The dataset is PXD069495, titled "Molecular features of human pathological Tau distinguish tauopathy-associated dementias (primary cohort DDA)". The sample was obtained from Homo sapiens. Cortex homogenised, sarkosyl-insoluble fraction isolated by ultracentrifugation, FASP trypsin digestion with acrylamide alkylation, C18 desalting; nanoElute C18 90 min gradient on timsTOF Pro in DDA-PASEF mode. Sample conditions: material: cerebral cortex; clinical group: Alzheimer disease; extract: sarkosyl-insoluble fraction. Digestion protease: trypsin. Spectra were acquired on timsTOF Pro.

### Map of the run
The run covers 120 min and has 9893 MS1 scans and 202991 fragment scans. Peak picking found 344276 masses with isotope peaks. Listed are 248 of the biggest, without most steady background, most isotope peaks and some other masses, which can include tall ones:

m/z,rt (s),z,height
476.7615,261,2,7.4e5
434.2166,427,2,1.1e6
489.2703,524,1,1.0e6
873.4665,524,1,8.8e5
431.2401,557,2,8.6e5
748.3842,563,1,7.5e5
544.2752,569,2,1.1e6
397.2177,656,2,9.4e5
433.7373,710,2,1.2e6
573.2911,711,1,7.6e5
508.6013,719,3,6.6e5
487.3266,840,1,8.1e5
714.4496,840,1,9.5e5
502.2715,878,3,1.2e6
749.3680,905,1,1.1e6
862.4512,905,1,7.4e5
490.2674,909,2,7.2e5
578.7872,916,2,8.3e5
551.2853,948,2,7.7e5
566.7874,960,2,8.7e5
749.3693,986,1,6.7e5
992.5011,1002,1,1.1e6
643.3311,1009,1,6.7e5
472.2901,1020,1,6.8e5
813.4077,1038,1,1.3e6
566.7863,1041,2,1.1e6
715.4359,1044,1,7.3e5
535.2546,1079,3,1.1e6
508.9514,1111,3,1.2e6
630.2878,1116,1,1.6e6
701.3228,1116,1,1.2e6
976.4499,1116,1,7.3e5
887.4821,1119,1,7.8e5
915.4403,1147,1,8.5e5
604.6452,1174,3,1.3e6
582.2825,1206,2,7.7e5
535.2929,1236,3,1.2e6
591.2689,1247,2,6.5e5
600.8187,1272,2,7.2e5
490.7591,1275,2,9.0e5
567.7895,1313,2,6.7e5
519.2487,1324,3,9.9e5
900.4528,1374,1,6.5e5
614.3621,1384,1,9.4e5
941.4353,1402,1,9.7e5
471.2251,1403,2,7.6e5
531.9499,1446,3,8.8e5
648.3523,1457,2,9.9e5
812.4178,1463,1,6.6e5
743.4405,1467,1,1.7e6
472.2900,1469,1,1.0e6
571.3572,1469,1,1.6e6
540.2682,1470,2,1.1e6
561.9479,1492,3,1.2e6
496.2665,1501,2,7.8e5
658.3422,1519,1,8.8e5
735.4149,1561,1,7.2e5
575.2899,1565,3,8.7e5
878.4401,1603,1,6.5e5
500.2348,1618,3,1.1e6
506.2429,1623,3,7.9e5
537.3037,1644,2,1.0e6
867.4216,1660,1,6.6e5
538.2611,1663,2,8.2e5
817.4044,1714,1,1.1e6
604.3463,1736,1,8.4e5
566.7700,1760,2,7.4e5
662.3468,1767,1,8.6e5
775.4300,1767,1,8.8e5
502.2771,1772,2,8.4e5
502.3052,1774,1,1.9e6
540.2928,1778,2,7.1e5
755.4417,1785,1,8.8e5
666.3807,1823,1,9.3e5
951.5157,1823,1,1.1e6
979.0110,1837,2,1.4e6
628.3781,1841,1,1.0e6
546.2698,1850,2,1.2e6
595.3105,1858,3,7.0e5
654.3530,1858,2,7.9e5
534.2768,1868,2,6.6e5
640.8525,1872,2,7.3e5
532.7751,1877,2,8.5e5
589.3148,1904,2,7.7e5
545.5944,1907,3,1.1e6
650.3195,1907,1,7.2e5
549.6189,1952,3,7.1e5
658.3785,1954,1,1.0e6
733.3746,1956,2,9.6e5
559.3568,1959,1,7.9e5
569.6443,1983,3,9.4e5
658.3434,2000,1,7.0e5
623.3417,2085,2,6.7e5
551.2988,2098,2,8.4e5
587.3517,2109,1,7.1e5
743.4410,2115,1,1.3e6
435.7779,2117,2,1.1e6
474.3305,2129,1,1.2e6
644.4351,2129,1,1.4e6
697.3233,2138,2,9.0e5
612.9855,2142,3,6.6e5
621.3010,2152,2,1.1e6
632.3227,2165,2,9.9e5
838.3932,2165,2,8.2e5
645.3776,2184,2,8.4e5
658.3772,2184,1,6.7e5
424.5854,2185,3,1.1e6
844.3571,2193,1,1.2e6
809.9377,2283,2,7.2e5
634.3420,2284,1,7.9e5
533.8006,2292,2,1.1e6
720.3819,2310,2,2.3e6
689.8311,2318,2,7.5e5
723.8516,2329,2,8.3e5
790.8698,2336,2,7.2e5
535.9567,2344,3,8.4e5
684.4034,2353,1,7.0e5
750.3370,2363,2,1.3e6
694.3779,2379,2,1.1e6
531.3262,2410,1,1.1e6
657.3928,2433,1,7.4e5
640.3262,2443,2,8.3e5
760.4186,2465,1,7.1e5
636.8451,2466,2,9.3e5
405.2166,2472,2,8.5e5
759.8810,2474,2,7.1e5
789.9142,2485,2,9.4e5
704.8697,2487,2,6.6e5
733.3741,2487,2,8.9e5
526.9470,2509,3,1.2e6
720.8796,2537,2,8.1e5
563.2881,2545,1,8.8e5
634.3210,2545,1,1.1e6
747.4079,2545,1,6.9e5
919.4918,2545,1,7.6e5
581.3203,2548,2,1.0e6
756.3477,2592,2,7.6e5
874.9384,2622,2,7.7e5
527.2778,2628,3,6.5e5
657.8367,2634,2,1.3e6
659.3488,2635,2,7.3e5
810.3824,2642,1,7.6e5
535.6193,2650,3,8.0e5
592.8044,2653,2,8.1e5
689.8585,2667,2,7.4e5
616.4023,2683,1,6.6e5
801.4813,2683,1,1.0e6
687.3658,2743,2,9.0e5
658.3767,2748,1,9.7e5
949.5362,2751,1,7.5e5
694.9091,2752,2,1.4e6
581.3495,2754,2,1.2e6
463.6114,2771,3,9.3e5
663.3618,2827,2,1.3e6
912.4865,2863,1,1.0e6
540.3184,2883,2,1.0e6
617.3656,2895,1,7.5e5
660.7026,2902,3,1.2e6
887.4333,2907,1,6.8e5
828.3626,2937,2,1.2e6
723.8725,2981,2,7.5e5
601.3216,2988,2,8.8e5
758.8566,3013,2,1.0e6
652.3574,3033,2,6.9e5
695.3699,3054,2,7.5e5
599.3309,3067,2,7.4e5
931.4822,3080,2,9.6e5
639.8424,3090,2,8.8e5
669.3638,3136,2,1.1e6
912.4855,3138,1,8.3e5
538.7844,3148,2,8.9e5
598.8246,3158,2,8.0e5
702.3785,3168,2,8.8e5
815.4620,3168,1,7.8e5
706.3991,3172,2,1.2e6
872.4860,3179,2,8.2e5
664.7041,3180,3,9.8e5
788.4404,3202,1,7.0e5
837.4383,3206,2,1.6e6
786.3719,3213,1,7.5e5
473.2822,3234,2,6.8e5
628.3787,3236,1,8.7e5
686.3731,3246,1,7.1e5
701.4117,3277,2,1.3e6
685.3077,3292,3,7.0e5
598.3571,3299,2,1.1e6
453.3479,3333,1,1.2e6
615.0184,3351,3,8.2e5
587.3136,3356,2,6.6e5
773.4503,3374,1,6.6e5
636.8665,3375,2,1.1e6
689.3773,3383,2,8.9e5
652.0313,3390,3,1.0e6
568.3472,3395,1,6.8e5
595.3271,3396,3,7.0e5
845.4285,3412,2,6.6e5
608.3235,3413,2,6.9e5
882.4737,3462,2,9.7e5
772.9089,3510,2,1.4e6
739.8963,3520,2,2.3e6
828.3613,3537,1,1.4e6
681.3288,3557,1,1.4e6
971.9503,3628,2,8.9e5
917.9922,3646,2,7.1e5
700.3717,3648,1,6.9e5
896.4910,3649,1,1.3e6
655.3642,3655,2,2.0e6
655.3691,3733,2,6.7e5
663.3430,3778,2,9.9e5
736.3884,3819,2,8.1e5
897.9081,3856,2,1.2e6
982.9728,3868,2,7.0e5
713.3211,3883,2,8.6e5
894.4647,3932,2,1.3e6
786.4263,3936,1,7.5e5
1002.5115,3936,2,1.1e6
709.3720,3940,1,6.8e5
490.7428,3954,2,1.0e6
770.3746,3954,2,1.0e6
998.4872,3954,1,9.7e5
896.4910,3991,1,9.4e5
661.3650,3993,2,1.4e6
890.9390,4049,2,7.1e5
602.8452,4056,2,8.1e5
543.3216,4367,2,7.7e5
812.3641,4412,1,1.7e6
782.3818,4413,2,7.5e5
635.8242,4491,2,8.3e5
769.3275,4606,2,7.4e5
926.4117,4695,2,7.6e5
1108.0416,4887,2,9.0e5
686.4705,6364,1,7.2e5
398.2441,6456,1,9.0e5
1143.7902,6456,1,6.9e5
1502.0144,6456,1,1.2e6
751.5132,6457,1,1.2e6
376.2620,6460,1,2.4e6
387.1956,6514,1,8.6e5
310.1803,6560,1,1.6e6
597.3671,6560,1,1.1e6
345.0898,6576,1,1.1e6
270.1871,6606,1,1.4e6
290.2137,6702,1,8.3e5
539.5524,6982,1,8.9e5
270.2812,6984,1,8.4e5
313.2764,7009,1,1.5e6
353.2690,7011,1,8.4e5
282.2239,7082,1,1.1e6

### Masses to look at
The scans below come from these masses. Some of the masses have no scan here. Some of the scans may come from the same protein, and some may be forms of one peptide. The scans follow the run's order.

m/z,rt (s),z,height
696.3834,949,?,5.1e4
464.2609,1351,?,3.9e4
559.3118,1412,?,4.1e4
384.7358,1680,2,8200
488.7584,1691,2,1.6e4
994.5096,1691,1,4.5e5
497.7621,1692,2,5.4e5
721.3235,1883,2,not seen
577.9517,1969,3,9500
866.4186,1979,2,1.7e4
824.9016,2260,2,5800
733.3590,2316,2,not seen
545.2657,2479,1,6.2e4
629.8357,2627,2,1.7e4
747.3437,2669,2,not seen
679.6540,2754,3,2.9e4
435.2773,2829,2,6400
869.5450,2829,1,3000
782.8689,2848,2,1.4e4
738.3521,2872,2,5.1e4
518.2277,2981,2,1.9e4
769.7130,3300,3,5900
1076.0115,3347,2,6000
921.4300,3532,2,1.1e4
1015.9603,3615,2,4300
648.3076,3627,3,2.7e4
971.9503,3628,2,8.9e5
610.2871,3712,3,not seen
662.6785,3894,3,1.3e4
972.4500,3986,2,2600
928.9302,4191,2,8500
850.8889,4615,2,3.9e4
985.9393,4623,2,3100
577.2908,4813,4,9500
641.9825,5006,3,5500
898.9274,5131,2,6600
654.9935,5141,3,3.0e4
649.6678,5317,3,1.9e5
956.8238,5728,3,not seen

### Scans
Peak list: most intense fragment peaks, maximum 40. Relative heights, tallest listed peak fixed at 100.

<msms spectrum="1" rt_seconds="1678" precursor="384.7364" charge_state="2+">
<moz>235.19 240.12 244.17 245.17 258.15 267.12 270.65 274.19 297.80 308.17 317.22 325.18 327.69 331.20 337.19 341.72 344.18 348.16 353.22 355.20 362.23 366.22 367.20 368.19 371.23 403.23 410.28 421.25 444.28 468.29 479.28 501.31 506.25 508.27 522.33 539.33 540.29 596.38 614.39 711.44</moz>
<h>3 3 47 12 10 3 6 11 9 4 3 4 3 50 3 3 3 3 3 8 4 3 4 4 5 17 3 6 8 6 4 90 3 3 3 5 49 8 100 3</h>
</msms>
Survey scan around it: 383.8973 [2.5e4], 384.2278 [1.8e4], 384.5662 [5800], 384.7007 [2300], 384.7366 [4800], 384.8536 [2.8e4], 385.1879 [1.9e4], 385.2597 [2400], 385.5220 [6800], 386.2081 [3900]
Best hit: GPLGLSPK
Probability: 99%
Fragment matches:
- y2, 244.17
- GLS internal, 258.15
- b4, 325.18
- y3, 331.20
- GLSP internal, 355.20
- LGLS internal, 371.23
- y4, 444.28
- y5, 501.31
- y6-H2O, 596.38
- y6, 614.39
- y7, 711.44

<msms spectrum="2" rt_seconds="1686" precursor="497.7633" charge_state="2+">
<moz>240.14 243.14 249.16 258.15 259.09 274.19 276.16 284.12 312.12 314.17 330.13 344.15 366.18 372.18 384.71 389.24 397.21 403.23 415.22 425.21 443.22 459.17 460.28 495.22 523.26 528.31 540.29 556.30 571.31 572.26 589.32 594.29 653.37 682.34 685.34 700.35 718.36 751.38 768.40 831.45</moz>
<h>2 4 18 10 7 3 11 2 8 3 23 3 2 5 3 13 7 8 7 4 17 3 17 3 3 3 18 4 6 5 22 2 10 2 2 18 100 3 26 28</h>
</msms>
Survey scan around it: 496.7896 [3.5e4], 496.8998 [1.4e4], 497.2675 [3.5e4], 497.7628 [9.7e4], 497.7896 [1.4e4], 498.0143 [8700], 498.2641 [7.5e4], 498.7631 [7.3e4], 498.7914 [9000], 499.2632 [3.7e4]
Best hit: YIEEAIEK
Probability: 99%
Fragment matches:
- IE internal, 243.14
- a2, 249.16
- y2-H2O, 258.15
- EE internal, 259.09
- y2, 276.16
- EEA-H2O internal, 312.12
- EAI internal, 314.17
- EEA internal, 330.13
- IEE internal, 372.18
- y3, 389.24
- IEEA internal, 443.22
- y4, 460.28
- y5-H2O, 571.31
- y5, 589.32
- y6-H2O, 700.35
- y6, 718.36
- y7, 831.45

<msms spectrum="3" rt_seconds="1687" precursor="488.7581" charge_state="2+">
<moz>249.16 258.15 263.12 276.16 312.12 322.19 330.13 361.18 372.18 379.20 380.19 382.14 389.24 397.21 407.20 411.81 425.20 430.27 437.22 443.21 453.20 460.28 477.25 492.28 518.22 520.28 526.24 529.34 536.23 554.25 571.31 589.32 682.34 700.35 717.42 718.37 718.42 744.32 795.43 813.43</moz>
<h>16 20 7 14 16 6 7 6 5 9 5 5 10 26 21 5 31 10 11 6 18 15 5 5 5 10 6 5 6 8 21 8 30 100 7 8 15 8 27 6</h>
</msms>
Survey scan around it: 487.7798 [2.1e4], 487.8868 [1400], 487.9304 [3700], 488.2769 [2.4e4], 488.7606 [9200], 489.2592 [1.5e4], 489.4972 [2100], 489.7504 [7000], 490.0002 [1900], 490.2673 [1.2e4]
Best hit: unassigned

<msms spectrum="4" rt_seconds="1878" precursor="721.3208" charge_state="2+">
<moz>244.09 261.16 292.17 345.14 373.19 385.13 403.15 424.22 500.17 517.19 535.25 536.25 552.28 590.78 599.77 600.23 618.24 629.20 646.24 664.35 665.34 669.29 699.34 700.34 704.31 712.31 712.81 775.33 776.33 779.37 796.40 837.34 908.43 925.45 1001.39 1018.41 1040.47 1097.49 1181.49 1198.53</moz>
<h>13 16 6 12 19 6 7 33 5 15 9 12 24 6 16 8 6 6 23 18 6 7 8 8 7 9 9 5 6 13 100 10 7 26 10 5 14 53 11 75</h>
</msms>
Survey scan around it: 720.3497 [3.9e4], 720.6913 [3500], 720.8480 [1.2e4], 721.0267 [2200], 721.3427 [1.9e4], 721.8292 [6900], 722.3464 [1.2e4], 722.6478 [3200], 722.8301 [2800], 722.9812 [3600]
Best hit: NETGDEPFQYKN
Probability: 99%
Fragment matches:
- b2, 244.09
- y2, 261.16
- YK internal, 292.17
- b3, 345.14
- PFQ internal, 373.19
- b4-NH3, 385.13
- ETGD internal, 403.15
- y3, 424.22
- b5-NH3, 500.17
- b5, 517.19
- y4-NH3, 535.25
- PFQY internal, 536.25
- y4, 552.28
- y10-H2O++, 590.78
- y10++, 599.77
- a6, 618.24
- b6-NH3, 629.20
- b6, 646.24
- PFQYK internal, 664.35
- y5, 699.34
- parent-H2O++, 712.31
- parent-NH3++, 712.81
- y6-NH3, 779.37
- y6, 796.40
- y7, 925.45
- b9-NH3, 1001.39
- b9, 1018.41
- y8, 1040.47
- y9, 1097.49
- b10, 1181.49
- y10, 1198.53

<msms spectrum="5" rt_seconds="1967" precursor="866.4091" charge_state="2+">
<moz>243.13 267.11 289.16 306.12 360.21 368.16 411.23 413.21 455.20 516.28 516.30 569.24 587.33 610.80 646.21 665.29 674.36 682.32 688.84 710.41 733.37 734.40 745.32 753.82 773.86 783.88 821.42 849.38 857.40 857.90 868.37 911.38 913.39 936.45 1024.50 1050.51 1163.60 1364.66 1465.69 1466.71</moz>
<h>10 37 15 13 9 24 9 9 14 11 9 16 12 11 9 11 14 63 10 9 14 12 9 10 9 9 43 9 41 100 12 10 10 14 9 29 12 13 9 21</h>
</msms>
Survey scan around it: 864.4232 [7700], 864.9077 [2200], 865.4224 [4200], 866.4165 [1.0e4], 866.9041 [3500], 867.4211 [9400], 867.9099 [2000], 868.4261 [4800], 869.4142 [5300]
Best hit: HETSNINDFSAGVANR
Probability: 99%
Fragment matches:
- b2, 267.11
- y2, 289.16
- y3, 360.21
- b3, 368.16
- b4, 455.20
- y5, 516.28
- b5, 569.24
- y6, 587.33
- b6-NH3, 665.29
- y7, 674.36
- b6, 682.32
- y8, 821.42
- parent-H2O++, 857.40
- parent-NH3++, 857.90
- b8, 911.38
- y9, 936.45
- y10, 1050.51
- y11, 1163.60
- y13, 1364.66
- y14, 1465.69

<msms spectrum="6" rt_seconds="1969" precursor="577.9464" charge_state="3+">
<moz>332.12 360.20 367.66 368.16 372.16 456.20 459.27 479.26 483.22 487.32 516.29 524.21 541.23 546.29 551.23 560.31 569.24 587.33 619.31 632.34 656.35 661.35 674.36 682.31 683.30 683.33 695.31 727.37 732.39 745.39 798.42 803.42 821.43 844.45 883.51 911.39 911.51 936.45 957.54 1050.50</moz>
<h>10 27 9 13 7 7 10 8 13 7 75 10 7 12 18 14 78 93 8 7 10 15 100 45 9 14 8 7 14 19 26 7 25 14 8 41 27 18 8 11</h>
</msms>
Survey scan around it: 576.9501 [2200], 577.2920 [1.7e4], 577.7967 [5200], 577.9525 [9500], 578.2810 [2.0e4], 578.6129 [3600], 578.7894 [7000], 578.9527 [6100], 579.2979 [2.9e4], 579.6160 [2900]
The same neutral mass as scan 5, at another charge and at about the same time. The peaks in common include scan 5's b8, y3, y5, y6, y7, y8, y9 and y10.
Best hit: HETSNINDFSAGVANR
Probability: 99%
Fragment matches:
- y3, 360.20
- b3, 368.16
- b8++, 456.20
- y4, 459.27
- y5, 516.29
- b5-H2O, 551.23
- b5, 569.24
- y6, 587.33
- y7-H2O, 656.35
- y7, 674.36
- b6, 682.31
- y8-H2O, 803.42
- y8, 821.43
- b8, 911.39
- y9, 936.45
- y10, 1050.50

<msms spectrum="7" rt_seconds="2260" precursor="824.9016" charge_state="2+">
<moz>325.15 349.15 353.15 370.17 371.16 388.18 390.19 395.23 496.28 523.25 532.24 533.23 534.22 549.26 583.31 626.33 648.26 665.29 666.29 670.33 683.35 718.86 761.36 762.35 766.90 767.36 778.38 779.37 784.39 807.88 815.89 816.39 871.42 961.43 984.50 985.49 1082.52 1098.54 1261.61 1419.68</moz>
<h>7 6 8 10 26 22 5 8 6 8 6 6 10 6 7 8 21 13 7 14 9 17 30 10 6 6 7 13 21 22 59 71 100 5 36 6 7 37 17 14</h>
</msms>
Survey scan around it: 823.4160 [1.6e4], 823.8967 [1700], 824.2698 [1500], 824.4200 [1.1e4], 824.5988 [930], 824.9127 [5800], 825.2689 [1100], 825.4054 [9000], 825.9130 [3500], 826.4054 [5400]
Best hit: QTSAYNISNSSTFTK
Probability: 99%
Fragment matches:
- AYN internal, 349.15
- b4-H2O, 370.17
- b4-NH3, 371.16
- b4, 388.18
- y3, 395.23
- y4, 496.28
- b5-H2O, 533.23
- b5-NH3, 534.22
- y5, 583.31
- b6-NH3, 648.26
- b6, 665.29
- y6, 670.33
- b7-NH3, 761.36
- y7-NH3, 767.36
- b7, 778.38
- y7, 784.39
- parent-H2O++, 815.89
- parent-NH3++, 816.39
- y8, 871.42
- b9-H2O, 961.43
- y9, 984.50
- y10, 1098.54
- y11, 1261.61
- y13, 1419.68

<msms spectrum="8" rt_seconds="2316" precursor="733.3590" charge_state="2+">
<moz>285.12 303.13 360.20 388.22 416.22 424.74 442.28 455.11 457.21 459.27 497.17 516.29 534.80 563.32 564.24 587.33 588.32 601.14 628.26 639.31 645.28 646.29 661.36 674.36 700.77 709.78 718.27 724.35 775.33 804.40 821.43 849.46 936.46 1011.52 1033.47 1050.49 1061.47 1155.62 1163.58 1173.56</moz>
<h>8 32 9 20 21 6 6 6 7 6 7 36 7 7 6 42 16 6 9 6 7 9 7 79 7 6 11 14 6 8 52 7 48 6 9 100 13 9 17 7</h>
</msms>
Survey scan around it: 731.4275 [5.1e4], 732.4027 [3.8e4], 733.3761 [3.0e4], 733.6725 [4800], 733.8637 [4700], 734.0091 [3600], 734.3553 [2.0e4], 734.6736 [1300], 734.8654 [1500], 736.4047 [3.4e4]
Compared with scan 5, the neutral mass is about 266.10 Da lighter. The peaks in common include scan 5's y3, y5, y6, y7, y8, y9, y10 and y11. Shifted by that mass: scan 5's b5 to 303.13 (b3 here), b6 to 416.22 (b4 here), b8 to 645.28 (b6 here).
Best hit: TSNINDFSAGVANR
Probability: 99%
Fragment matches:
- b3-H2O, 285.12
- b3, 303.13
- y3, 360.20
- a4, 388.22
- b4, 416.22
- y4, 459.27
- y5, 516.29
- y6, 587.33
- b6-NH3, 628.26
- y12++, 639.31
- b6, 645.28
- y7, 674.36
- parent-H2O++, 724.35
- b7-NH3, 775.33
- y8-NH3, 804.40
- y8, 821.43
- y9, 936.46
- y10-NH3, 1033.47
- y10, 1050.49
- y11, 1163.58

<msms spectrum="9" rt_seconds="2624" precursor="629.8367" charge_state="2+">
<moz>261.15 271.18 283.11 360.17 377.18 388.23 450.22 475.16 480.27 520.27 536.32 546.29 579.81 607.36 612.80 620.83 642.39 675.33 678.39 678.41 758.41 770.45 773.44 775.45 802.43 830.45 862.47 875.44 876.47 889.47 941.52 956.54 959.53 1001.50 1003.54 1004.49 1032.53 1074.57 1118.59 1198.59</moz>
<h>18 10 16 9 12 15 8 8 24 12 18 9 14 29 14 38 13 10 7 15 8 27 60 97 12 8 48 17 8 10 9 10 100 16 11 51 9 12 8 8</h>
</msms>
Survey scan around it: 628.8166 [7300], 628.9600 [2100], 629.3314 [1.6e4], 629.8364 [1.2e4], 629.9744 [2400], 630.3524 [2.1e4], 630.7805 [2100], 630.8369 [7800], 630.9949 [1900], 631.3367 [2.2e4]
Best hit: ANNPSPAALTFR
Probability: 99%
Fragment matches:
- b3-NH3, 283.11
- y7++, 388.23
- y9++, 480.27
- y4, 536.32
- y5, 607.36
- parent-H2O++, 620.83
- y6, 678.39
- y7-NH3, 758.41
- y7, 775.45
- y8, 862.47
- y9-H2O, 941.52
- y9, 959.53

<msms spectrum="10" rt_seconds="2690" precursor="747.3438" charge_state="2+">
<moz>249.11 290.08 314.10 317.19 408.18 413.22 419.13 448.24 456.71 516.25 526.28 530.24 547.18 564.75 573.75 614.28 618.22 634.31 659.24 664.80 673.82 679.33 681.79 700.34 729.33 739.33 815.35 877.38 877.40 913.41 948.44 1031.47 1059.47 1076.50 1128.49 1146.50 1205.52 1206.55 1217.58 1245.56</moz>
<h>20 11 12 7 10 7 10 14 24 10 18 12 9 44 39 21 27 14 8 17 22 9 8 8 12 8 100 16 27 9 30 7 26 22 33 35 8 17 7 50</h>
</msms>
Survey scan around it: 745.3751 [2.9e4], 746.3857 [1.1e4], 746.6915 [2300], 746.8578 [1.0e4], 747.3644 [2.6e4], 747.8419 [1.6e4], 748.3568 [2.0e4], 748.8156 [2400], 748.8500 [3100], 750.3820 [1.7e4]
Best hit: RPSANC[Propionamide]DPFSVTE
Probability: 99%
Fragment matches:
- y2, 249.11
- C[Propionamide]D internal, 290.08
- b7++, 408.18
- b8++, 456.71
- b5, 526.28
- b9++, 530.24
- b10-H2O++, 564.75
- b10++, 573.75
- b11-H2O++, 614.28
- b12-H2O++, 664.80
- b12++, 673.82
- y6, 679.33
- b7, 815.35
- b9, 1059.47
- b10-H2O, 1128.49
- b10, 1146.50
- a11, 1217.58
- b11, 1245.56

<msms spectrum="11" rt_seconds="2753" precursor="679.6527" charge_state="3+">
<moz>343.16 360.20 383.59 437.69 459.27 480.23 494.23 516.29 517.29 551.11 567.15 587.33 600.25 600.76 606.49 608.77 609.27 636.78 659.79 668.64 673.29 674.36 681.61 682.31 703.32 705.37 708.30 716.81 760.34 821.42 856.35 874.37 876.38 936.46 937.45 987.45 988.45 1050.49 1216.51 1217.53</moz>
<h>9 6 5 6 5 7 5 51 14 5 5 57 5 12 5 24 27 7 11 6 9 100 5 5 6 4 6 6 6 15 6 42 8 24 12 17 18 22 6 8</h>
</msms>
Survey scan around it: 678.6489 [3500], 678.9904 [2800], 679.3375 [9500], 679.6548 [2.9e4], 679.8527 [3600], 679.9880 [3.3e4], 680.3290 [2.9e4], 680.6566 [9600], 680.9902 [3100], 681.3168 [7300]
Relative to scan 6, this peptide measures about 305.12 Da heavier. The peaks in common include that scan's y3, y4, y5, y6, y7, y8, y9 and y10. Moved by the same mass, divided by the ion's charge: scan 6's b3 to 673.29 (b6 here), b5 to 874.37 (b8 here), b6 to 987.45 (b9 here), b8 to 1216.51 (b11 here), b8++ to 608.77 (b11++ here).
Best hit: TGFHETSNINDFSAGVANR
Probability: 99%
Fragment matches:
- IND internal, 343.16
- y3, 360.20
- b8++, 437.69
- y4, 459.27
- b9++, 494.23
- y5, 516.29
- y6, 587.33
- b11-NH3++, 600.25
- b11++, 608.77
- b11++ iso1, 609.27
- b6, 673.29
- y7, 674.36
- b12++, 682.31
- b13-H2O++, 716.81
- b7, 760.34
- y8, 821.42
- b8-H2O, 856.35
- b8, 874.37
- y9, 936.46
- b9, 987.45
- b9 iso1, 988.45
- y10, 1050.49
- b11, 1216.51
- b11 iso1, 1217.53

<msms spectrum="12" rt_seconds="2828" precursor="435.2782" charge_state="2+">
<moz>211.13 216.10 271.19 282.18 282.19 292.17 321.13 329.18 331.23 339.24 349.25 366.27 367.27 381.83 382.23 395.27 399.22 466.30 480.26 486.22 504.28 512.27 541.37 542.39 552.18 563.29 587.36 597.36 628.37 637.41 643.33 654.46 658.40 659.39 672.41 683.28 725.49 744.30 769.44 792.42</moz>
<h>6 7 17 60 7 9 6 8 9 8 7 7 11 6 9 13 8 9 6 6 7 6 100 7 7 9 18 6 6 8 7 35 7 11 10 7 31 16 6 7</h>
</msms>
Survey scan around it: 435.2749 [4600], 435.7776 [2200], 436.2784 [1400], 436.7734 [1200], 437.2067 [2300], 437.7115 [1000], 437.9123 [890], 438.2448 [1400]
Best hit: GSALPLAIK
Probability: 99%
Fragment matches:
- b3, 216.10
- y5++, 271.19
- ALP internal, 282.18
- b4, 329.18
- y3, 331.23
- ALPL internal, 395.27
- y5, 541.37
- y6, 654.46
- y7, 725.49

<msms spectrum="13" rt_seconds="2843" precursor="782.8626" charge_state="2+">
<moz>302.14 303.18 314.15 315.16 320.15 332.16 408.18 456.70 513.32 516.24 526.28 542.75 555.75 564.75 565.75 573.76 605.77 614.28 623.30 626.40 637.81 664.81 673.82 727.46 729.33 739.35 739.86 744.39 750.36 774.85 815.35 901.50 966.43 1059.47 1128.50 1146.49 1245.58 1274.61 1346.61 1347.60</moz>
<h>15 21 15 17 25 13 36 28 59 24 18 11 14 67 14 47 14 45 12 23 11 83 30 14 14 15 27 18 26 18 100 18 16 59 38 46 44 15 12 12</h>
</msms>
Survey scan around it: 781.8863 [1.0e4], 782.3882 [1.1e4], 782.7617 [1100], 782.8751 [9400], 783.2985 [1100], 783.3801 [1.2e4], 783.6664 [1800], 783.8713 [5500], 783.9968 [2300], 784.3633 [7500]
Compared with scan 10, this peptide measures about 71.04 Da heavier. The peaks in common include scan 10's b7, b7++, b8++, b9, b10, b10++, b11 and b12++. Shifted by that mass: scan 10's y2 to 320.15 (y3 here), y6 to 750.36 (y7 here).
Best hit: RPSANC[Propionamide]DPFSVTEA
Probability: 99%
Fragment matches:
- y3-H2O, 302.14
- y3, 320.15
- b7++, 408.18
- b8++, 456.70
- b5, 526.28
- b10-H2O++, 564.75
- b10++, 573.76
- b11-H2O++, 614.28
- b11++, 623.30
- b12-H2O++, 664.81
- b12++, 673.82
- b13-H2O++, 729.33
- y7, 750.36
- b7, 815.35
- b9, 1059.47
- b10-H2O, 1128.50
- b10, 1146.49
- b11, 1245.58
- b12, 1346.61

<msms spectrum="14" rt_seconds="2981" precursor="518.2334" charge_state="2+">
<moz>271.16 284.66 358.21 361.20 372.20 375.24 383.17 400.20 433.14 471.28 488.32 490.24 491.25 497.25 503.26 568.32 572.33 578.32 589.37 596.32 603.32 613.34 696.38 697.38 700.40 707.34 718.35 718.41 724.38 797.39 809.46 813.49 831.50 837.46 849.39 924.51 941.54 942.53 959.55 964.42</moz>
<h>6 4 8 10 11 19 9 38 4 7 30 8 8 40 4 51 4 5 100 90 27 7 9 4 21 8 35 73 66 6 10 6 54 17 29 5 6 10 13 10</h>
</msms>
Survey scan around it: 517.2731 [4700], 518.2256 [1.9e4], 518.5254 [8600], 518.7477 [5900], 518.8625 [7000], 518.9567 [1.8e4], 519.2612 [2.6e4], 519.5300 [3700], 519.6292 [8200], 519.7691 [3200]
Best hit: ADMDLEWR
Probability: 90%
Fragment matches:
- y2, 361.20
- b4, 433.14
- y3, 490.24
- y4, 603.32
- y5, 718.35
- y6, 849.39
- y7, 964.42

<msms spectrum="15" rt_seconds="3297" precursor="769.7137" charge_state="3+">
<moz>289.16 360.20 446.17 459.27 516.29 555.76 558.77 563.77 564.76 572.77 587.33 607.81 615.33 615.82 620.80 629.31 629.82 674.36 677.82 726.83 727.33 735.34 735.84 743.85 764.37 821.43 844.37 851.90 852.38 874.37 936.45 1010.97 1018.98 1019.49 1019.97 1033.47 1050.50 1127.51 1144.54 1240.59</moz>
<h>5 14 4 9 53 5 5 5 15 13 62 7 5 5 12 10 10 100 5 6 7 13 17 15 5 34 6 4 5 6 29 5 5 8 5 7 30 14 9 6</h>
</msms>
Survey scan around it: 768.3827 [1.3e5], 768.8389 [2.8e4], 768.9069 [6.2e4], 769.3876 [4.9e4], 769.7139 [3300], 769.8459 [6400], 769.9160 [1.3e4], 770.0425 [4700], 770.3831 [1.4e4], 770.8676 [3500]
Compared with scan 11, this peptide measures about 270.18 Da heavier. The peaks in common include that scan's y3, y4, y5, y6, y7, y8, y9 and y10. Shifted by that mass, divided by the ion's charge: that scan's b8 to 1144.54 (b10 here), b8++ to 572.77 (b10++ here), b9++ to 629.31 (b11++ here), b11++ to 743.85 (b13++ here).
Best hit: R[Deamidated]LTGFHETSNINDFSAGVANR
Probability: 85%
Fragment matches:
- y2, 289.16
- y3, 360.20
- y4, 459.27
- y5, 516.29
- b10-H2O++, 563.77
- b10++, 572.77
- y6, 587.33
- b11-NH3++, 620.80
- b11++, 629.31
- b11++ iso1, 629.82
- y7, 674.36
- b12-NH3++, 677.82
- b13-NH3++, 735.34
- b13-NH3++ iso1, 735.84
- b13++, 743.85
- y8, 821.43
- b15-H2O++, 851.90
- b15-NH3++, 852.38
- y9, 936.45
- y19++, 1018.98
- y19++ iso1, 1019.49
- y10-NH3, 1033.47
- y10, 1050.50
- b10-NH3, 1127.51
- b10, 1144.54
- b11-NH3, 1240.59

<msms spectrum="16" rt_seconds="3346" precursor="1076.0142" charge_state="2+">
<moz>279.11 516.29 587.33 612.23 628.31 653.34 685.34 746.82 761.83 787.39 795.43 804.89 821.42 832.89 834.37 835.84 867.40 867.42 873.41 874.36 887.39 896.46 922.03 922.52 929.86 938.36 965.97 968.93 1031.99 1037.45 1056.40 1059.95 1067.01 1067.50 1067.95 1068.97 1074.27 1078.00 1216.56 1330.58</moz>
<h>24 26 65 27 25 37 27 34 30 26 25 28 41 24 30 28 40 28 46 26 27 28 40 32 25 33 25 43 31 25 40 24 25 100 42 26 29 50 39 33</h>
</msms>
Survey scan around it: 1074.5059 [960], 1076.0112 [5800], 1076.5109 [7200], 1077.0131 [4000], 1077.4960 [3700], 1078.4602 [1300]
Best hit: LTGFHETSNIN[Deamidated]DFSAGVANR
Probability: 25%
Could also be: LTGFHETSN[Deamidated]INDFSAGVANR (confidence 25%)
Fragment matches for the first candidate:
- y5, 516.29
- y6, 587.33
- b6, 685.34
- y8, 821.42
- b8, 873.41
- b17-H2O++, 887.39
- y18++, 968.93
- parent-H2O++, 1067.01
- parent-NH3++, 1067.50
- b12, 1330.58

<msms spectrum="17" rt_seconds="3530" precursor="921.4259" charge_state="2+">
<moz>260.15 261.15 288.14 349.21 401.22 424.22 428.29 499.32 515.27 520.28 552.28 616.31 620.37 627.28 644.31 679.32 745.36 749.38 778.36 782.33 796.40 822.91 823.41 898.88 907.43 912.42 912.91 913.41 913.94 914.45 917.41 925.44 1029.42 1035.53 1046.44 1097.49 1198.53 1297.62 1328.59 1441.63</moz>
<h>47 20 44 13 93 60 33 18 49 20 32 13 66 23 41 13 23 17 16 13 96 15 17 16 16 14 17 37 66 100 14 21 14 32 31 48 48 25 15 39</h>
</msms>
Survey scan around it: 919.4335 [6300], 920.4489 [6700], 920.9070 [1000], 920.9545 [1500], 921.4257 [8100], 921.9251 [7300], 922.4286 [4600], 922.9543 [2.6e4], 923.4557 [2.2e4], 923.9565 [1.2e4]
Relative to scan 4, the neutral mass is about 400.21 Da heavier. Shared peaks include scan 4's y3, y4, y6, y7, y9 and y10. Moved by the same mass: scan 4's b2 to 644.31 (b5 here), b3 to 745.36 (b6 here), b5 to 917.41 (b8 here).
Best hit: C[Propionamide]LLNETGDEPFQYKN
Probability: 99%
Fragment matches:
- a2, 260.15
- b2, 288.14
- b3, 401.22
- y3, 424.22
- b4, 515.27
- y4, 552.28
- b5-NH3, 627.28
- b5, 644.31
- b6, 745.36
- y6, 796.40
- y7-H2O, 907.43
- parent-H2O++, 912.42
- parent-NH3++, 912.91
- b8, 917.41
- y7, 925.44
- b9-NH3, 1029.42
- y9, 1097.49
- y10, 1198.53
- y12, 1441.63

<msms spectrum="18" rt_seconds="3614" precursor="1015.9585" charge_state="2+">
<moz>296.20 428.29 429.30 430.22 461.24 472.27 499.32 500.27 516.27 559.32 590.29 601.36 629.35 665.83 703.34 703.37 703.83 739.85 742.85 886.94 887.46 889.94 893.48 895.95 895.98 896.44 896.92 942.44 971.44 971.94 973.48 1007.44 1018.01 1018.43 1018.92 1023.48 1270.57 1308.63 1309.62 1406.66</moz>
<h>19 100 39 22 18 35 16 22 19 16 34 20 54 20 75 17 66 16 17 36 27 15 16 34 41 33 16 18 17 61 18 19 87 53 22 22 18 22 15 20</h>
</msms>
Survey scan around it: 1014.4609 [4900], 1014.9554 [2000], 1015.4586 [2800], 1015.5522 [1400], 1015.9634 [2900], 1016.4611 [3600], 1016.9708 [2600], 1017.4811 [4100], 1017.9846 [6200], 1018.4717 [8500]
Best hit: M[Oxidation]PAISDQDMSAYLAEQSR at M+2
Probability: 25%
Could also be: MPAISDQDM[Oxidation]SAYLAEQSR at M+2 (confidence 25%); MP[Oxidation]AISDQDMSAYLAEQSR at M+2 (confidence 5%)
Fragment matches for the first candidate:
- y5, 590.29
- y6, 703.37
- y11, 1270.57

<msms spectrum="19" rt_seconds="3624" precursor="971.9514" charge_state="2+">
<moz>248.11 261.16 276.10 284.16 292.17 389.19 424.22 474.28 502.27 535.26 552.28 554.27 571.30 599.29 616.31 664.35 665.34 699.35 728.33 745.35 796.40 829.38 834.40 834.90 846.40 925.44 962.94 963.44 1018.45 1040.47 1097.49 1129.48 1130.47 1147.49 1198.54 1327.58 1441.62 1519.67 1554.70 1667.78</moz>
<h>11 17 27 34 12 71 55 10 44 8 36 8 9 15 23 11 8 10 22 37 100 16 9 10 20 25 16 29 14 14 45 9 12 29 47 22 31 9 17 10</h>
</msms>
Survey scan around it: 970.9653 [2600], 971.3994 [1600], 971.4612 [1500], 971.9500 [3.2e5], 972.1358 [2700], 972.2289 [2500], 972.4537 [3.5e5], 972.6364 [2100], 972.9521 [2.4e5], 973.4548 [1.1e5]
Against scan 17, the neutral mass is about 101.05 Da heavier. The peaks in common include scan 17's y3, y4, y6, y7, y9, y10 and y12. Moved by the same mass: that scan's b2 to 389.19 (b3 here), b3 to 502.27 (b4 here), b4 to 616.31 (b5 here), b5 to 745.35 (b6 here), b6 to 846.40 (b7 here).
Best hit: TC[Propionamide]LLNETGDEPFQYKN
Probability: 99%
Fragment matches:
- a2, 248.11
- y2, 261.16
- b2, 276.10
- YK internal, 292.17
- b3, 389.19
- y3, 424.22
- a4, 474.28
- b4, 502.27
- y4-NH3, 535.26
- y4, 552.28
- b5-NH3, 599.29
- b5, 616.31
- PFQYK internal, 664.35
- y5, 699.35
- b6-NH3, 728.33
- b6, 745.35
- y6, 796.40
- b7-NH3, 829.38
- y14++, 834.40
- y14++ iso1, 834.90
- b7, 846.40
- y7, 925.44
- parent-H2O++, 962.94
- parent-NH3++, 963.44
- b9, 1018.45
- y8, 1040.47
- y9, 1097.49
- b10-H2O, 1129.48
- b10-NH3, 1130.47
- b10, 1147.49
- y10, 1198.54
- y11, 1327.58
- y12, 1441.62
- b13, 1519.67
- y13, 1554.70
- y14, 1667.78

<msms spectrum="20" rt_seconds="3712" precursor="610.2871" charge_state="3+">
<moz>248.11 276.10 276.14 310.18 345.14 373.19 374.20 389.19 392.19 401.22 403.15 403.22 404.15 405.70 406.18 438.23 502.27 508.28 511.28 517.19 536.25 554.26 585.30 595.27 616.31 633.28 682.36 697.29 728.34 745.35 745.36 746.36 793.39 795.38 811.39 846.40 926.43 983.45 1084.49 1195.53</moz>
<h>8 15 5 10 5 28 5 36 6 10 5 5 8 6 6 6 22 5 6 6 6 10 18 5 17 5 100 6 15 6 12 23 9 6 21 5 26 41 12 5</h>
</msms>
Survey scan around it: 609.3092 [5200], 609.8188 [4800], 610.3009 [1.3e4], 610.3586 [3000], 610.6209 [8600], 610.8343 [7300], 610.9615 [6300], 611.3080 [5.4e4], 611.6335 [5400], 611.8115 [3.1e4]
Against scan 19, this peptide measures about 114.05 Da lighter. The peaks in common include that scan's b2, b3, b4, b5, b6 and b7. Shifted by that mass: that scan's y3 to 310.18 (y2 here), y4 to 438.23 (y3 here), y5 to 585.30 (y4 here), y6 to 682.36 (y5 here), y7 to 811.39 (y6 here).
Best hit: TC[Propionamide]LLNETGDEPFQYK
Probability: 99%
Fragment matches:
- a2, 248.11
- b2, 276.10
- y2, 310.18
- NET internal, 345.14
- PFQ internal, 373.19
- b3, 389.19
- C[Propionamide]LL internal, 401.22
- y3, 438.23
- b4, 502.27
- PFQY internal, 536.25
- y4, 585.30
- b5, 616.31
- y5, 682.36
- b6-NH3, 728.34
- b6, 745.35
- y6-H2O, 793.39
- y6, 811.39
- b7, 846.40
- y7, 926.43
- y8, 983.45
- y9, 1084.49
- y10-H2O, 1195.53

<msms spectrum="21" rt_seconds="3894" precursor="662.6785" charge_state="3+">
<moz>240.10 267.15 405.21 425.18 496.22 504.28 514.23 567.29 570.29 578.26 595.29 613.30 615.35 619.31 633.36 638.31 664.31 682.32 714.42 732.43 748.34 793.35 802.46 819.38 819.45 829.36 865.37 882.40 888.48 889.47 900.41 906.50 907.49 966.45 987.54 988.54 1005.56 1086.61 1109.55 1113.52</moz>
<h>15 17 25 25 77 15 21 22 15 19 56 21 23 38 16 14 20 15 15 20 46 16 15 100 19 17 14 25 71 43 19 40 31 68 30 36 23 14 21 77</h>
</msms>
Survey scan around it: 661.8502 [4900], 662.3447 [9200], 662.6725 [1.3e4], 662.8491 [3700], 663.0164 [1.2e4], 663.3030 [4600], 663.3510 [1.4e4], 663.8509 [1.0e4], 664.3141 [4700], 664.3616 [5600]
Best hit: none found
Seems to contain ions of: LVFFAEDVGSNK [z=2] - y4 405.21, y5 504.28, y6 619.31, y7 748.34, y8 819.38, y9 966.45, y10 1113.52

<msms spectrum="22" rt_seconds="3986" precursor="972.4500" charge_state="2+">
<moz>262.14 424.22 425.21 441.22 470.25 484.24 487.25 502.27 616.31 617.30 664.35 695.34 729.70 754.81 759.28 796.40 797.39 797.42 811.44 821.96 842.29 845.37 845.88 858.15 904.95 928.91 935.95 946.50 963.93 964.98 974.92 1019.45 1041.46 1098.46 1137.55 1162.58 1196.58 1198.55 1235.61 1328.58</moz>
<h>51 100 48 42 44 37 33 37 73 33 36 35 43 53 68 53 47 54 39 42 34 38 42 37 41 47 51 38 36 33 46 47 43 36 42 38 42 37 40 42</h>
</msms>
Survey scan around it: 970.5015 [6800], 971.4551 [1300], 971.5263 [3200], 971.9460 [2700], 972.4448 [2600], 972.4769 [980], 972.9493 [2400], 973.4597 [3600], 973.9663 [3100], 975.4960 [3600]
Best hit: TC[Propionamide]LLNETGDEPFQYKN[Deamidated]
Probability: 45%
Could also be: TC[Propionamide]LLNETGDEPFQYKN at M+1 (confidence 10%)
Fragment matches for the first candidate:
- y2, 262.14
- y3, 425.21
- b4, 502.27
- b5, 616.31
- PFQYK internal, 664.35
- y6, 797.39
- parent-NH3++, 963.93
- y8, 1041.46
- y11, 1328.58

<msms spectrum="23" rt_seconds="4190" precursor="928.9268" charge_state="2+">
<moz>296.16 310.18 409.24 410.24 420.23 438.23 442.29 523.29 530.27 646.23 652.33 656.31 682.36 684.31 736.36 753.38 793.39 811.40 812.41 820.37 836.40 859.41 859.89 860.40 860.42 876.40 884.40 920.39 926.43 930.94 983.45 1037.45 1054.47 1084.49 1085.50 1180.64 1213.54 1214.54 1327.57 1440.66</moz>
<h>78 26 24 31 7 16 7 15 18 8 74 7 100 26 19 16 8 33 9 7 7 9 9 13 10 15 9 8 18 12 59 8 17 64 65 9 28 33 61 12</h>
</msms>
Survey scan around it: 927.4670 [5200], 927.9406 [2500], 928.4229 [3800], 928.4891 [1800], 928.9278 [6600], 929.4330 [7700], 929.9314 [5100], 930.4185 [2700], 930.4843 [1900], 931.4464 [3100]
Relative to scan 20, the neutral mass is about 28.00 Da heavier. Recurring here: scan 20's y2, y3, y5, y6, y7, y8 and y9. Moved by the same mass: scan 20's b4 to 530.27.
Best hit: [Formyl]-TC[Propionamide]LLNETGDEPFQYK
Probability: 65%
Could also be: T[Formyl]C[Propionamide]LLNETGDEPFQYK (confidence 15%)
Fragment matches for the first candidate:
- y2, 310.18
- y3-H2O, 420.23
- y3, 438.23
- b4, 530.27
- y5, 682.36
- y6-H2O, 793.39
- y6, 811.40
- parent-NH3++, 920.39
- y7, 926.43
- y8, 983.45
- y9, 1084.49
- y9 iso1, 1085.50
- y10, 1213.54
- y10 iso1, 1214.54
- y11, 1327.57
- y12, 1440.66

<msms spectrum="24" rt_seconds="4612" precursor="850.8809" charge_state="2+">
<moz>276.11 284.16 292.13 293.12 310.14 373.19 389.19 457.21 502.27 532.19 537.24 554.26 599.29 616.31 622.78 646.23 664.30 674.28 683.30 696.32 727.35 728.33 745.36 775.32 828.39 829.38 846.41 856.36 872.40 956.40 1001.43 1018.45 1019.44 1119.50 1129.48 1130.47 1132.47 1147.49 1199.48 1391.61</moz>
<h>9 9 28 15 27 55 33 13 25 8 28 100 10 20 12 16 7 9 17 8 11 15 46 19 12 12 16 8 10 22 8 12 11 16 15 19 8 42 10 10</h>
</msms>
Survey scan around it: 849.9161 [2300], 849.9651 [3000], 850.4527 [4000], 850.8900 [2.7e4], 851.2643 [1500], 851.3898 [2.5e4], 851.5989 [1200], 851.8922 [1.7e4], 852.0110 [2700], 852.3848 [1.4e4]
Against scan 20, this peptide measures about 128.09 Da lighter. Shared peaks include scan 20's b2, b3, b4, b5, b6 and b7. Moved by the same mass: that scan's y3 to 310.14 (y2 here), y4 to 457.21 (y3 here), y5 to 554.26 (y4 here), y6 to 683.30 (y5 here), y9 to 956.40 (y8 here).
Best hit: TC[Propionamide]LLNETGDEPFQY
Probability: 99%
Fragment matches:
- b2, 276.11
- y2-NH3, 293.12
- y2, 310.14
- PFQ internal, 373.19
- b3, 389.19
- y3, 457.21
- b4, 502.27
- y4-NH3, 537.24
- y4, 554.26
- b5-NH3, 599.29
- b5, 616.31
- y5, 683.30
- b6-H2O, 727.35
- b6-NH3, 728.33
- b6, 745.36
- b7-H2O, 828.39
- b7-NH3, 829.38
- b7, 846.41
- y8, 956.40
- b9-NH3, 1001.43
- b9, 1018.45
- a10, 1119.50
- b10-H2O, 1129.48
- b10-NH3, 1130.47
- b10, 1147.49
- y10, 1199.48
- b12, 1391.61

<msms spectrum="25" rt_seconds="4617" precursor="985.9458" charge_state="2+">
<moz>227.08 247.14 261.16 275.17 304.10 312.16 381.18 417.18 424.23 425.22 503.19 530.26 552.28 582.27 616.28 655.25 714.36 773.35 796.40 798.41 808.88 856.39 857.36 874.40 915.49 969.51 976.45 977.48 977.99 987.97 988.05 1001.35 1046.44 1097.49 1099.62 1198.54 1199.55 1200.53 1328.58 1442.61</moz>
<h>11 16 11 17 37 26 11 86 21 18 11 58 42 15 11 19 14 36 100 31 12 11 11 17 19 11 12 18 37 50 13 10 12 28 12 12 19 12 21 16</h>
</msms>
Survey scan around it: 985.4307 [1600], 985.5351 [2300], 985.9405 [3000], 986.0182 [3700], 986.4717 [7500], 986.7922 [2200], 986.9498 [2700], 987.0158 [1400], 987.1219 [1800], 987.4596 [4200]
Compared with scan 19, the neutral mass is about 27.99 Da heavier. Shared peaks include scan 19's y2, y4, y6, y9 and y10. Moved by the same mass: scan 19's b2 to 304.10, b3 to 417.18, b4 to 530.26, b6 to 773.35, b7 to 874.40.
Best hit: [Formyl]-TC[Propionamide]LLNETGDEPFQYKN
Probability: 90%
Fragment matches:
- y2, 261.16
- b2, 304.10
- b3, 417.18
- b4, 530.26
- y4, 552.28
- b6, 773.35
- y6, 796.40
- b7-H2O, 856.39
- b7-NH3, 857.36
- b7, 874.40
- b9, 1046.44
- y9, 1097.49
- y10, 1198.54

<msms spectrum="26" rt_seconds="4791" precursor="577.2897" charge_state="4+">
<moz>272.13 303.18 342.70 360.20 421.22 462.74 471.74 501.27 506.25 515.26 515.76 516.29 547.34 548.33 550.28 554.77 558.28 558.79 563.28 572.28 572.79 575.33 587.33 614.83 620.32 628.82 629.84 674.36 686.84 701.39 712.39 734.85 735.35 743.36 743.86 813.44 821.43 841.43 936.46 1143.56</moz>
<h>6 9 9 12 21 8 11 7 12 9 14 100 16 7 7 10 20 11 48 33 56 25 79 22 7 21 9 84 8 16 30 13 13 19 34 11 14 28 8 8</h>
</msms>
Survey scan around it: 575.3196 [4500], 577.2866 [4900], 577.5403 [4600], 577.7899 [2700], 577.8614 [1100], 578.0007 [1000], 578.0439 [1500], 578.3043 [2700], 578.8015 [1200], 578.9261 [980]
Compared with scan 15, the neutral mass is about 0.99 Da lighter. Shared peaks include scan 15's y3, y5, y6, y7, y8 and y9. Moved by the same mass, divided by the ion's charge: that scan's b10 to 1143.56, b10++ to 572.28, b11++ to 628.82, b13++ to 743.36.
Best hit: RLTGFHETSNINDFSAGVANR
Probability: 99%
Fragment matches:
- y2-NH3, 272.13
- y3, 360.20
- b7++, 421.22
- b8-H2O++, 462.74
- b8++, 471.74
- b9-H2O++, 506.25
- b9++, 515.26
- y5, 516.29
- a5, 547.34
- b10-H2O++, 563.28
- b10++, 572.28
- parent-H2O++++, 572.79
- b5, 575.33
- y6, 587.33
- b11-NH3++, 620.32
- b11++, 628.82
- y7, 674.36
- b6, 712.39
- b13-NH3++, 734.85
- b13-NH3++ iso1, 735.35
- b13++, 743.36
- a7, 813.44
- y8, 821.43
- b7, 841.43
- y9, 936.46
- b10, 1143.56

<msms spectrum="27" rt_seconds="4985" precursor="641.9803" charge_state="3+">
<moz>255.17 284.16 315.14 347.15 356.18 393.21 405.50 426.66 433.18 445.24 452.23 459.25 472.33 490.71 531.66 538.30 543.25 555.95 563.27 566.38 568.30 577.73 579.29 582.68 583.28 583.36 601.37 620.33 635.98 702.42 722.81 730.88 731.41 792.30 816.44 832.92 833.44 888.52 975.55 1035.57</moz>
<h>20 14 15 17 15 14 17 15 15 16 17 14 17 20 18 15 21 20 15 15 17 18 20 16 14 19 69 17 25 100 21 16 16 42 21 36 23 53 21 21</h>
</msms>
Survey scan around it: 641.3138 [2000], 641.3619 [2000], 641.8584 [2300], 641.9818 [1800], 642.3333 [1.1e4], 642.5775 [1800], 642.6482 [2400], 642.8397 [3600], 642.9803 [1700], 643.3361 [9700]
Best hit: RPSANC[Trioxidation]DPFSVTEALIR
Probability: 35%
Fragment matches:
- y4, 472.33
- y5-H2O, 583.36
- y5, 601.37
- parent-H2O+++, 635.98
- y6, 702.42
- b7, 792.30
- y8, 888.52

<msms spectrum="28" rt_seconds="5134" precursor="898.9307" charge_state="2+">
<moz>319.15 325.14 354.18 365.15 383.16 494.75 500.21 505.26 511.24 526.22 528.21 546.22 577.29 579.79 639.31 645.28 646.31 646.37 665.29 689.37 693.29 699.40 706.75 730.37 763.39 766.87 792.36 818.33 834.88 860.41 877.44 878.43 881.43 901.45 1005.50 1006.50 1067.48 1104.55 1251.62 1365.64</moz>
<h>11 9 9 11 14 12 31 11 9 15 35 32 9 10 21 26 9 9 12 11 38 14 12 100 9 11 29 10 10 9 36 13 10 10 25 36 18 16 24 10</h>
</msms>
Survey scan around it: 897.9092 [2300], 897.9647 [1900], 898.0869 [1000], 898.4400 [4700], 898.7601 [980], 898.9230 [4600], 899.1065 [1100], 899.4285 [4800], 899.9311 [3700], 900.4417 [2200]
Best hit: [Gln->pyro-Glu]-QPSSYFVQFPQAMQR
Probability: 99%
Fragment matches:
- b4-H2O, 365.15
- b4, 383.16
- y4, 505.26
- b5-H2O, 528.21
- b5, 546.22
- a6, 665.29
- b6, 693.29
- y6, 730.37
- b7, 792.36
- y14-NH3++, 834.88
- y7-NH3, 860.41
- y7, 877.44
- y8, 1005.50
- b9, 1067.48
- y9, 1104.55
- y10, 1251.62

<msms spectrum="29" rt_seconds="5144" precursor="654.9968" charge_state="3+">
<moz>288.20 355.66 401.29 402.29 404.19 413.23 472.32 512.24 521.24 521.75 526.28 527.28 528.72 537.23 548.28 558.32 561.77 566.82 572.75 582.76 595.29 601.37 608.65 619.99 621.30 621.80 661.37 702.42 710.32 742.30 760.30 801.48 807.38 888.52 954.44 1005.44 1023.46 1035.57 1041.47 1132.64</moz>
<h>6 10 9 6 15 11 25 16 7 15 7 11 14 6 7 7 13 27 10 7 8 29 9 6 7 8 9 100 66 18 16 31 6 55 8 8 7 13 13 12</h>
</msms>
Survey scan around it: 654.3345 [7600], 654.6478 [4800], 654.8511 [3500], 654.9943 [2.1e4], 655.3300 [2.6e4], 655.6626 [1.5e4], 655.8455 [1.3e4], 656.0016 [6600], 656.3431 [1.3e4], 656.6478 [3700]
Best hit: no peptide assigned

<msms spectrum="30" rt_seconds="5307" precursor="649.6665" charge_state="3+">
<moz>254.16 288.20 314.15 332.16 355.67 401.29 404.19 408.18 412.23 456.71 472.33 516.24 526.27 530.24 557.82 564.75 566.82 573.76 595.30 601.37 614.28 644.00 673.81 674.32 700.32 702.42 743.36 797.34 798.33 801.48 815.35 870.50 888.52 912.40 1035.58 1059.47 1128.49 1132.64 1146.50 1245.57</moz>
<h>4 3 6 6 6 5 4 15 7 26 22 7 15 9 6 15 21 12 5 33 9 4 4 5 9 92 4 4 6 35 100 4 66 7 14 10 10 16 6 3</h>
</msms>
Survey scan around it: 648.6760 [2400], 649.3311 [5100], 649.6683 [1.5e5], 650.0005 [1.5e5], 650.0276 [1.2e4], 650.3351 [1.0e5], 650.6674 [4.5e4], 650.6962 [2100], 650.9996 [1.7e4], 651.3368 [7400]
Against scan 13, this peptide measures about 382.27 Da heavier. Shared peaks include scan 13's b7, b7++, b8++, b9, b10, b10++, b11 and b12++. Moved by the same mass: scan 13's y3 to 702.42 (y6 here), y7 to 1132.64 (y10 here).
Best hit: RPSANC[Propionamide]DPFSVTEALIR
Probability: 99%
Fragment matches:
- b2, 254.16
- y2, 288.20
- PFS-H2O internal, 314.15
- PFS internal, 332.16
- y3, 401.29
- b7++, 408.18
- b4, 412.23
- b8++, 456.71
- y4, 472.33
- b5, 526.27
- b9++, 530.24
- y10-H2O++, 557.82
- b10-H2O++, 564.75
- y10++, 566.82
- b10++, 573.76
- y5, 601.37
- b11-H2O++, 614.28
- parent-NH3+++, 644.00
- b12++, 673.81
- b12++ iso1, 674.32
- b6, 700.32
- y6, 702.42
- b7-H2O, 797.34
- b7-NH3, 798.33
- y7, 801.48
- b7, 815.35
- y8-H2O, 870.50
- y8, 888.52
- b8, 912.40
- y9, 1035.58
- b9, 1059.47
- b10-H2O, 1128.49
- y10, 1132.64
- b10, 1146.50
- b11, 1245.57

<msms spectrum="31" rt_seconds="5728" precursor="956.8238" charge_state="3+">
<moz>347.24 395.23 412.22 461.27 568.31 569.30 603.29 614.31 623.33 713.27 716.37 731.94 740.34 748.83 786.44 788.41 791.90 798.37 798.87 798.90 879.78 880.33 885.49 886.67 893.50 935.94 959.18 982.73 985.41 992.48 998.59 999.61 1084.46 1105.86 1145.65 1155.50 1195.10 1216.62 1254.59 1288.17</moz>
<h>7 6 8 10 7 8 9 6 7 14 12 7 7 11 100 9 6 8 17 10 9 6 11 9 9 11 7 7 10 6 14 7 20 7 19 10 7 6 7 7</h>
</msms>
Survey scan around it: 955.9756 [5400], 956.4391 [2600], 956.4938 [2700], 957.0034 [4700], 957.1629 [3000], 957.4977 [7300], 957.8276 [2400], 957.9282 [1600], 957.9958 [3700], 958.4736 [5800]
Best hit: YNTDAM[Oxidation]TTAVALNNVQFLVPIDGGVTK
Probability: 90%
Fragment matches:
- y5, 461.27
- y8, 786.44
- y9, 885.49
- b9, 985.41
- y10, 998.59
- b10, 1084.46
- y11, 1145.65
- b11, 1155.50

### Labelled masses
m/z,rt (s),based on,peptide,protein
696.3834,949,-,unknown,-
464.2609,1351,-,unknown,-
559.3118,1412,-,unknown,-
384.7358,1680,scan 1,GPLGLSPK,RPL12
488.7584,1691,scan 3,unknown,-
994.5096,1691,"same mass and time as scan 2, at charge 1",YIEEAIEK,GLUL
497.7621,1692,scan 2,YIEEAIEK,GLUL
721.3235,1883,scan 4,NETGDEPFQYKN,GLUL
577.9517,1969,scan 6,HETSNINDFSAGVANR,GLUL
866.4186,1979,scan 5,HETSNINDFSAGVANR,GLUL
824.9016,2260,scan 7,QTSAYNISNSSTFTK,PLXNA1
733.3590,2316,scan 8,TSNINDFSAGVANR,GLUL
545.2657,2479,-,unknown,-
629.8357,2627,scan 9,ANNPSPAALTFR,SGIP1
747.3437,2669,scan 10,RPSANC[Propionamide]DPFSVTE,GLUL
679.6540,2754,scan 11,TGFHETSNINDFSAGVANR,GLUL
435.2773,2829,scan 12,GSALPLAIK,PLXNA1 (or a close relative)
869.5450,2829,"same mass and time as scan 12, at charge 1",GSALPLAIK,PLXNA1 (or a close relative)
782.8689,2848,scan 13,RPSANC[Propionamide]DPFSVTEA,GLUL
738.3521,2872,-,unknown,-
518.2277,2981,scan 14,ADMDLEWR,PLXNA1 (or a close relative)
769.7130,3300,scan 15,R[Deamidated]LTGFHETSNINDFSAGVANR,GLUL
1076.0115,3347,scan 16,LTGFHETSNIN[Deamidated]DFSAGVANR (only a guess),"GLUL, if the peptide is right"
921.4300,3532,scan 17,C[Propionamide]LLNETGDEPFQYKN,GLUL
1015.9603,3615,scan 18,M[Oxidation]PAISDQDMSAYLAEQSR at M+2 (only a guess),"PLXNA1, if the peptide is right"
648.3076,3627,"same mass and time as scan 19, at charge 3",TC[Propionamide]LLNETGDEPFQYKN,GLUL
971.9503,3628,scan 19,TC[Propionamide]LLNETGDEPFQYKN,GLUL
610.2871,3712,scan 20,TC[Propionamide]LLNETGDEPFQYK,GLUL
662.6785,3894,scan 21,unknown,-
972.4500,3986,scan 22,TC[Propionamide]LLNETGDEPFQYKN[Deamidated] (only a guess),"GLUL, if the peptide is right"
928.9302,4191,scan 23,[Formyl]-TC[Propionamide]LLNETGDEPFQYK (site uncertain),GLUL
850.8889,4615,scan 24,TC[Propionamide]LLNETGDEPFQY,GLUL
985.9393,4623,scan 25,[Formyl]-TC[Propionamide]LLNETGDEPFQYKN,GLUL
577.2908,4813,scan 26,RLTGFHETSNINDFSAGVANR,GLUL
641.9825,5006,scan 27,RPSANC[Trioxidation]DPFSVTEALIR (only a guess),"GLUL, if the peptide is right"
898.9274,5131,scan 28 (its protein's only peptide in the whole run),[Gln->pyro-Glu]-QPSSYFVQFPQAMQR,KYAT1 (rests on one peptide)
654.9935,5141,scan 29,unknown,-
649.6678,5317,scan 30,RPSANC[Propionamide]DPFSVTEALIR,GLUL
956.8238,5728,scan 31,YNTDAM[Oxidation]TTAVALNNVQFLVPIDGGVTK,SGIP1

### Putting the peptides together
- Scans 2, 4, 5, 6, 8, 10, 11, 13, 15, 17, 19, 20, 23, 24, 25, 26 and 30: 13 peptides of Glutamine synthetase (GLUL, P15104). These scans cover residues 269-276, 299-319 and 341-373 of its 373 residues. Scans 16, 22 and 27 may belong here too.
- Scans 7, 12 and 14: 3 peptides of Plexin-A1 (PLXNA1, Q9UIW2). These scans cover residues 1552-1559, 1604-1618 and 1708-1716 of its 1896 residues. 2 of the peptides could also come from a close relative. Scan 18 may belong here too.
- Scans 9 and 31: 2 peptides of SH3-containing GRB2-like protein 3-interacting protein 1 (SGIP1, Q9BQI5). These scans cover residues 603-614 and 709-735 of its 828 residues.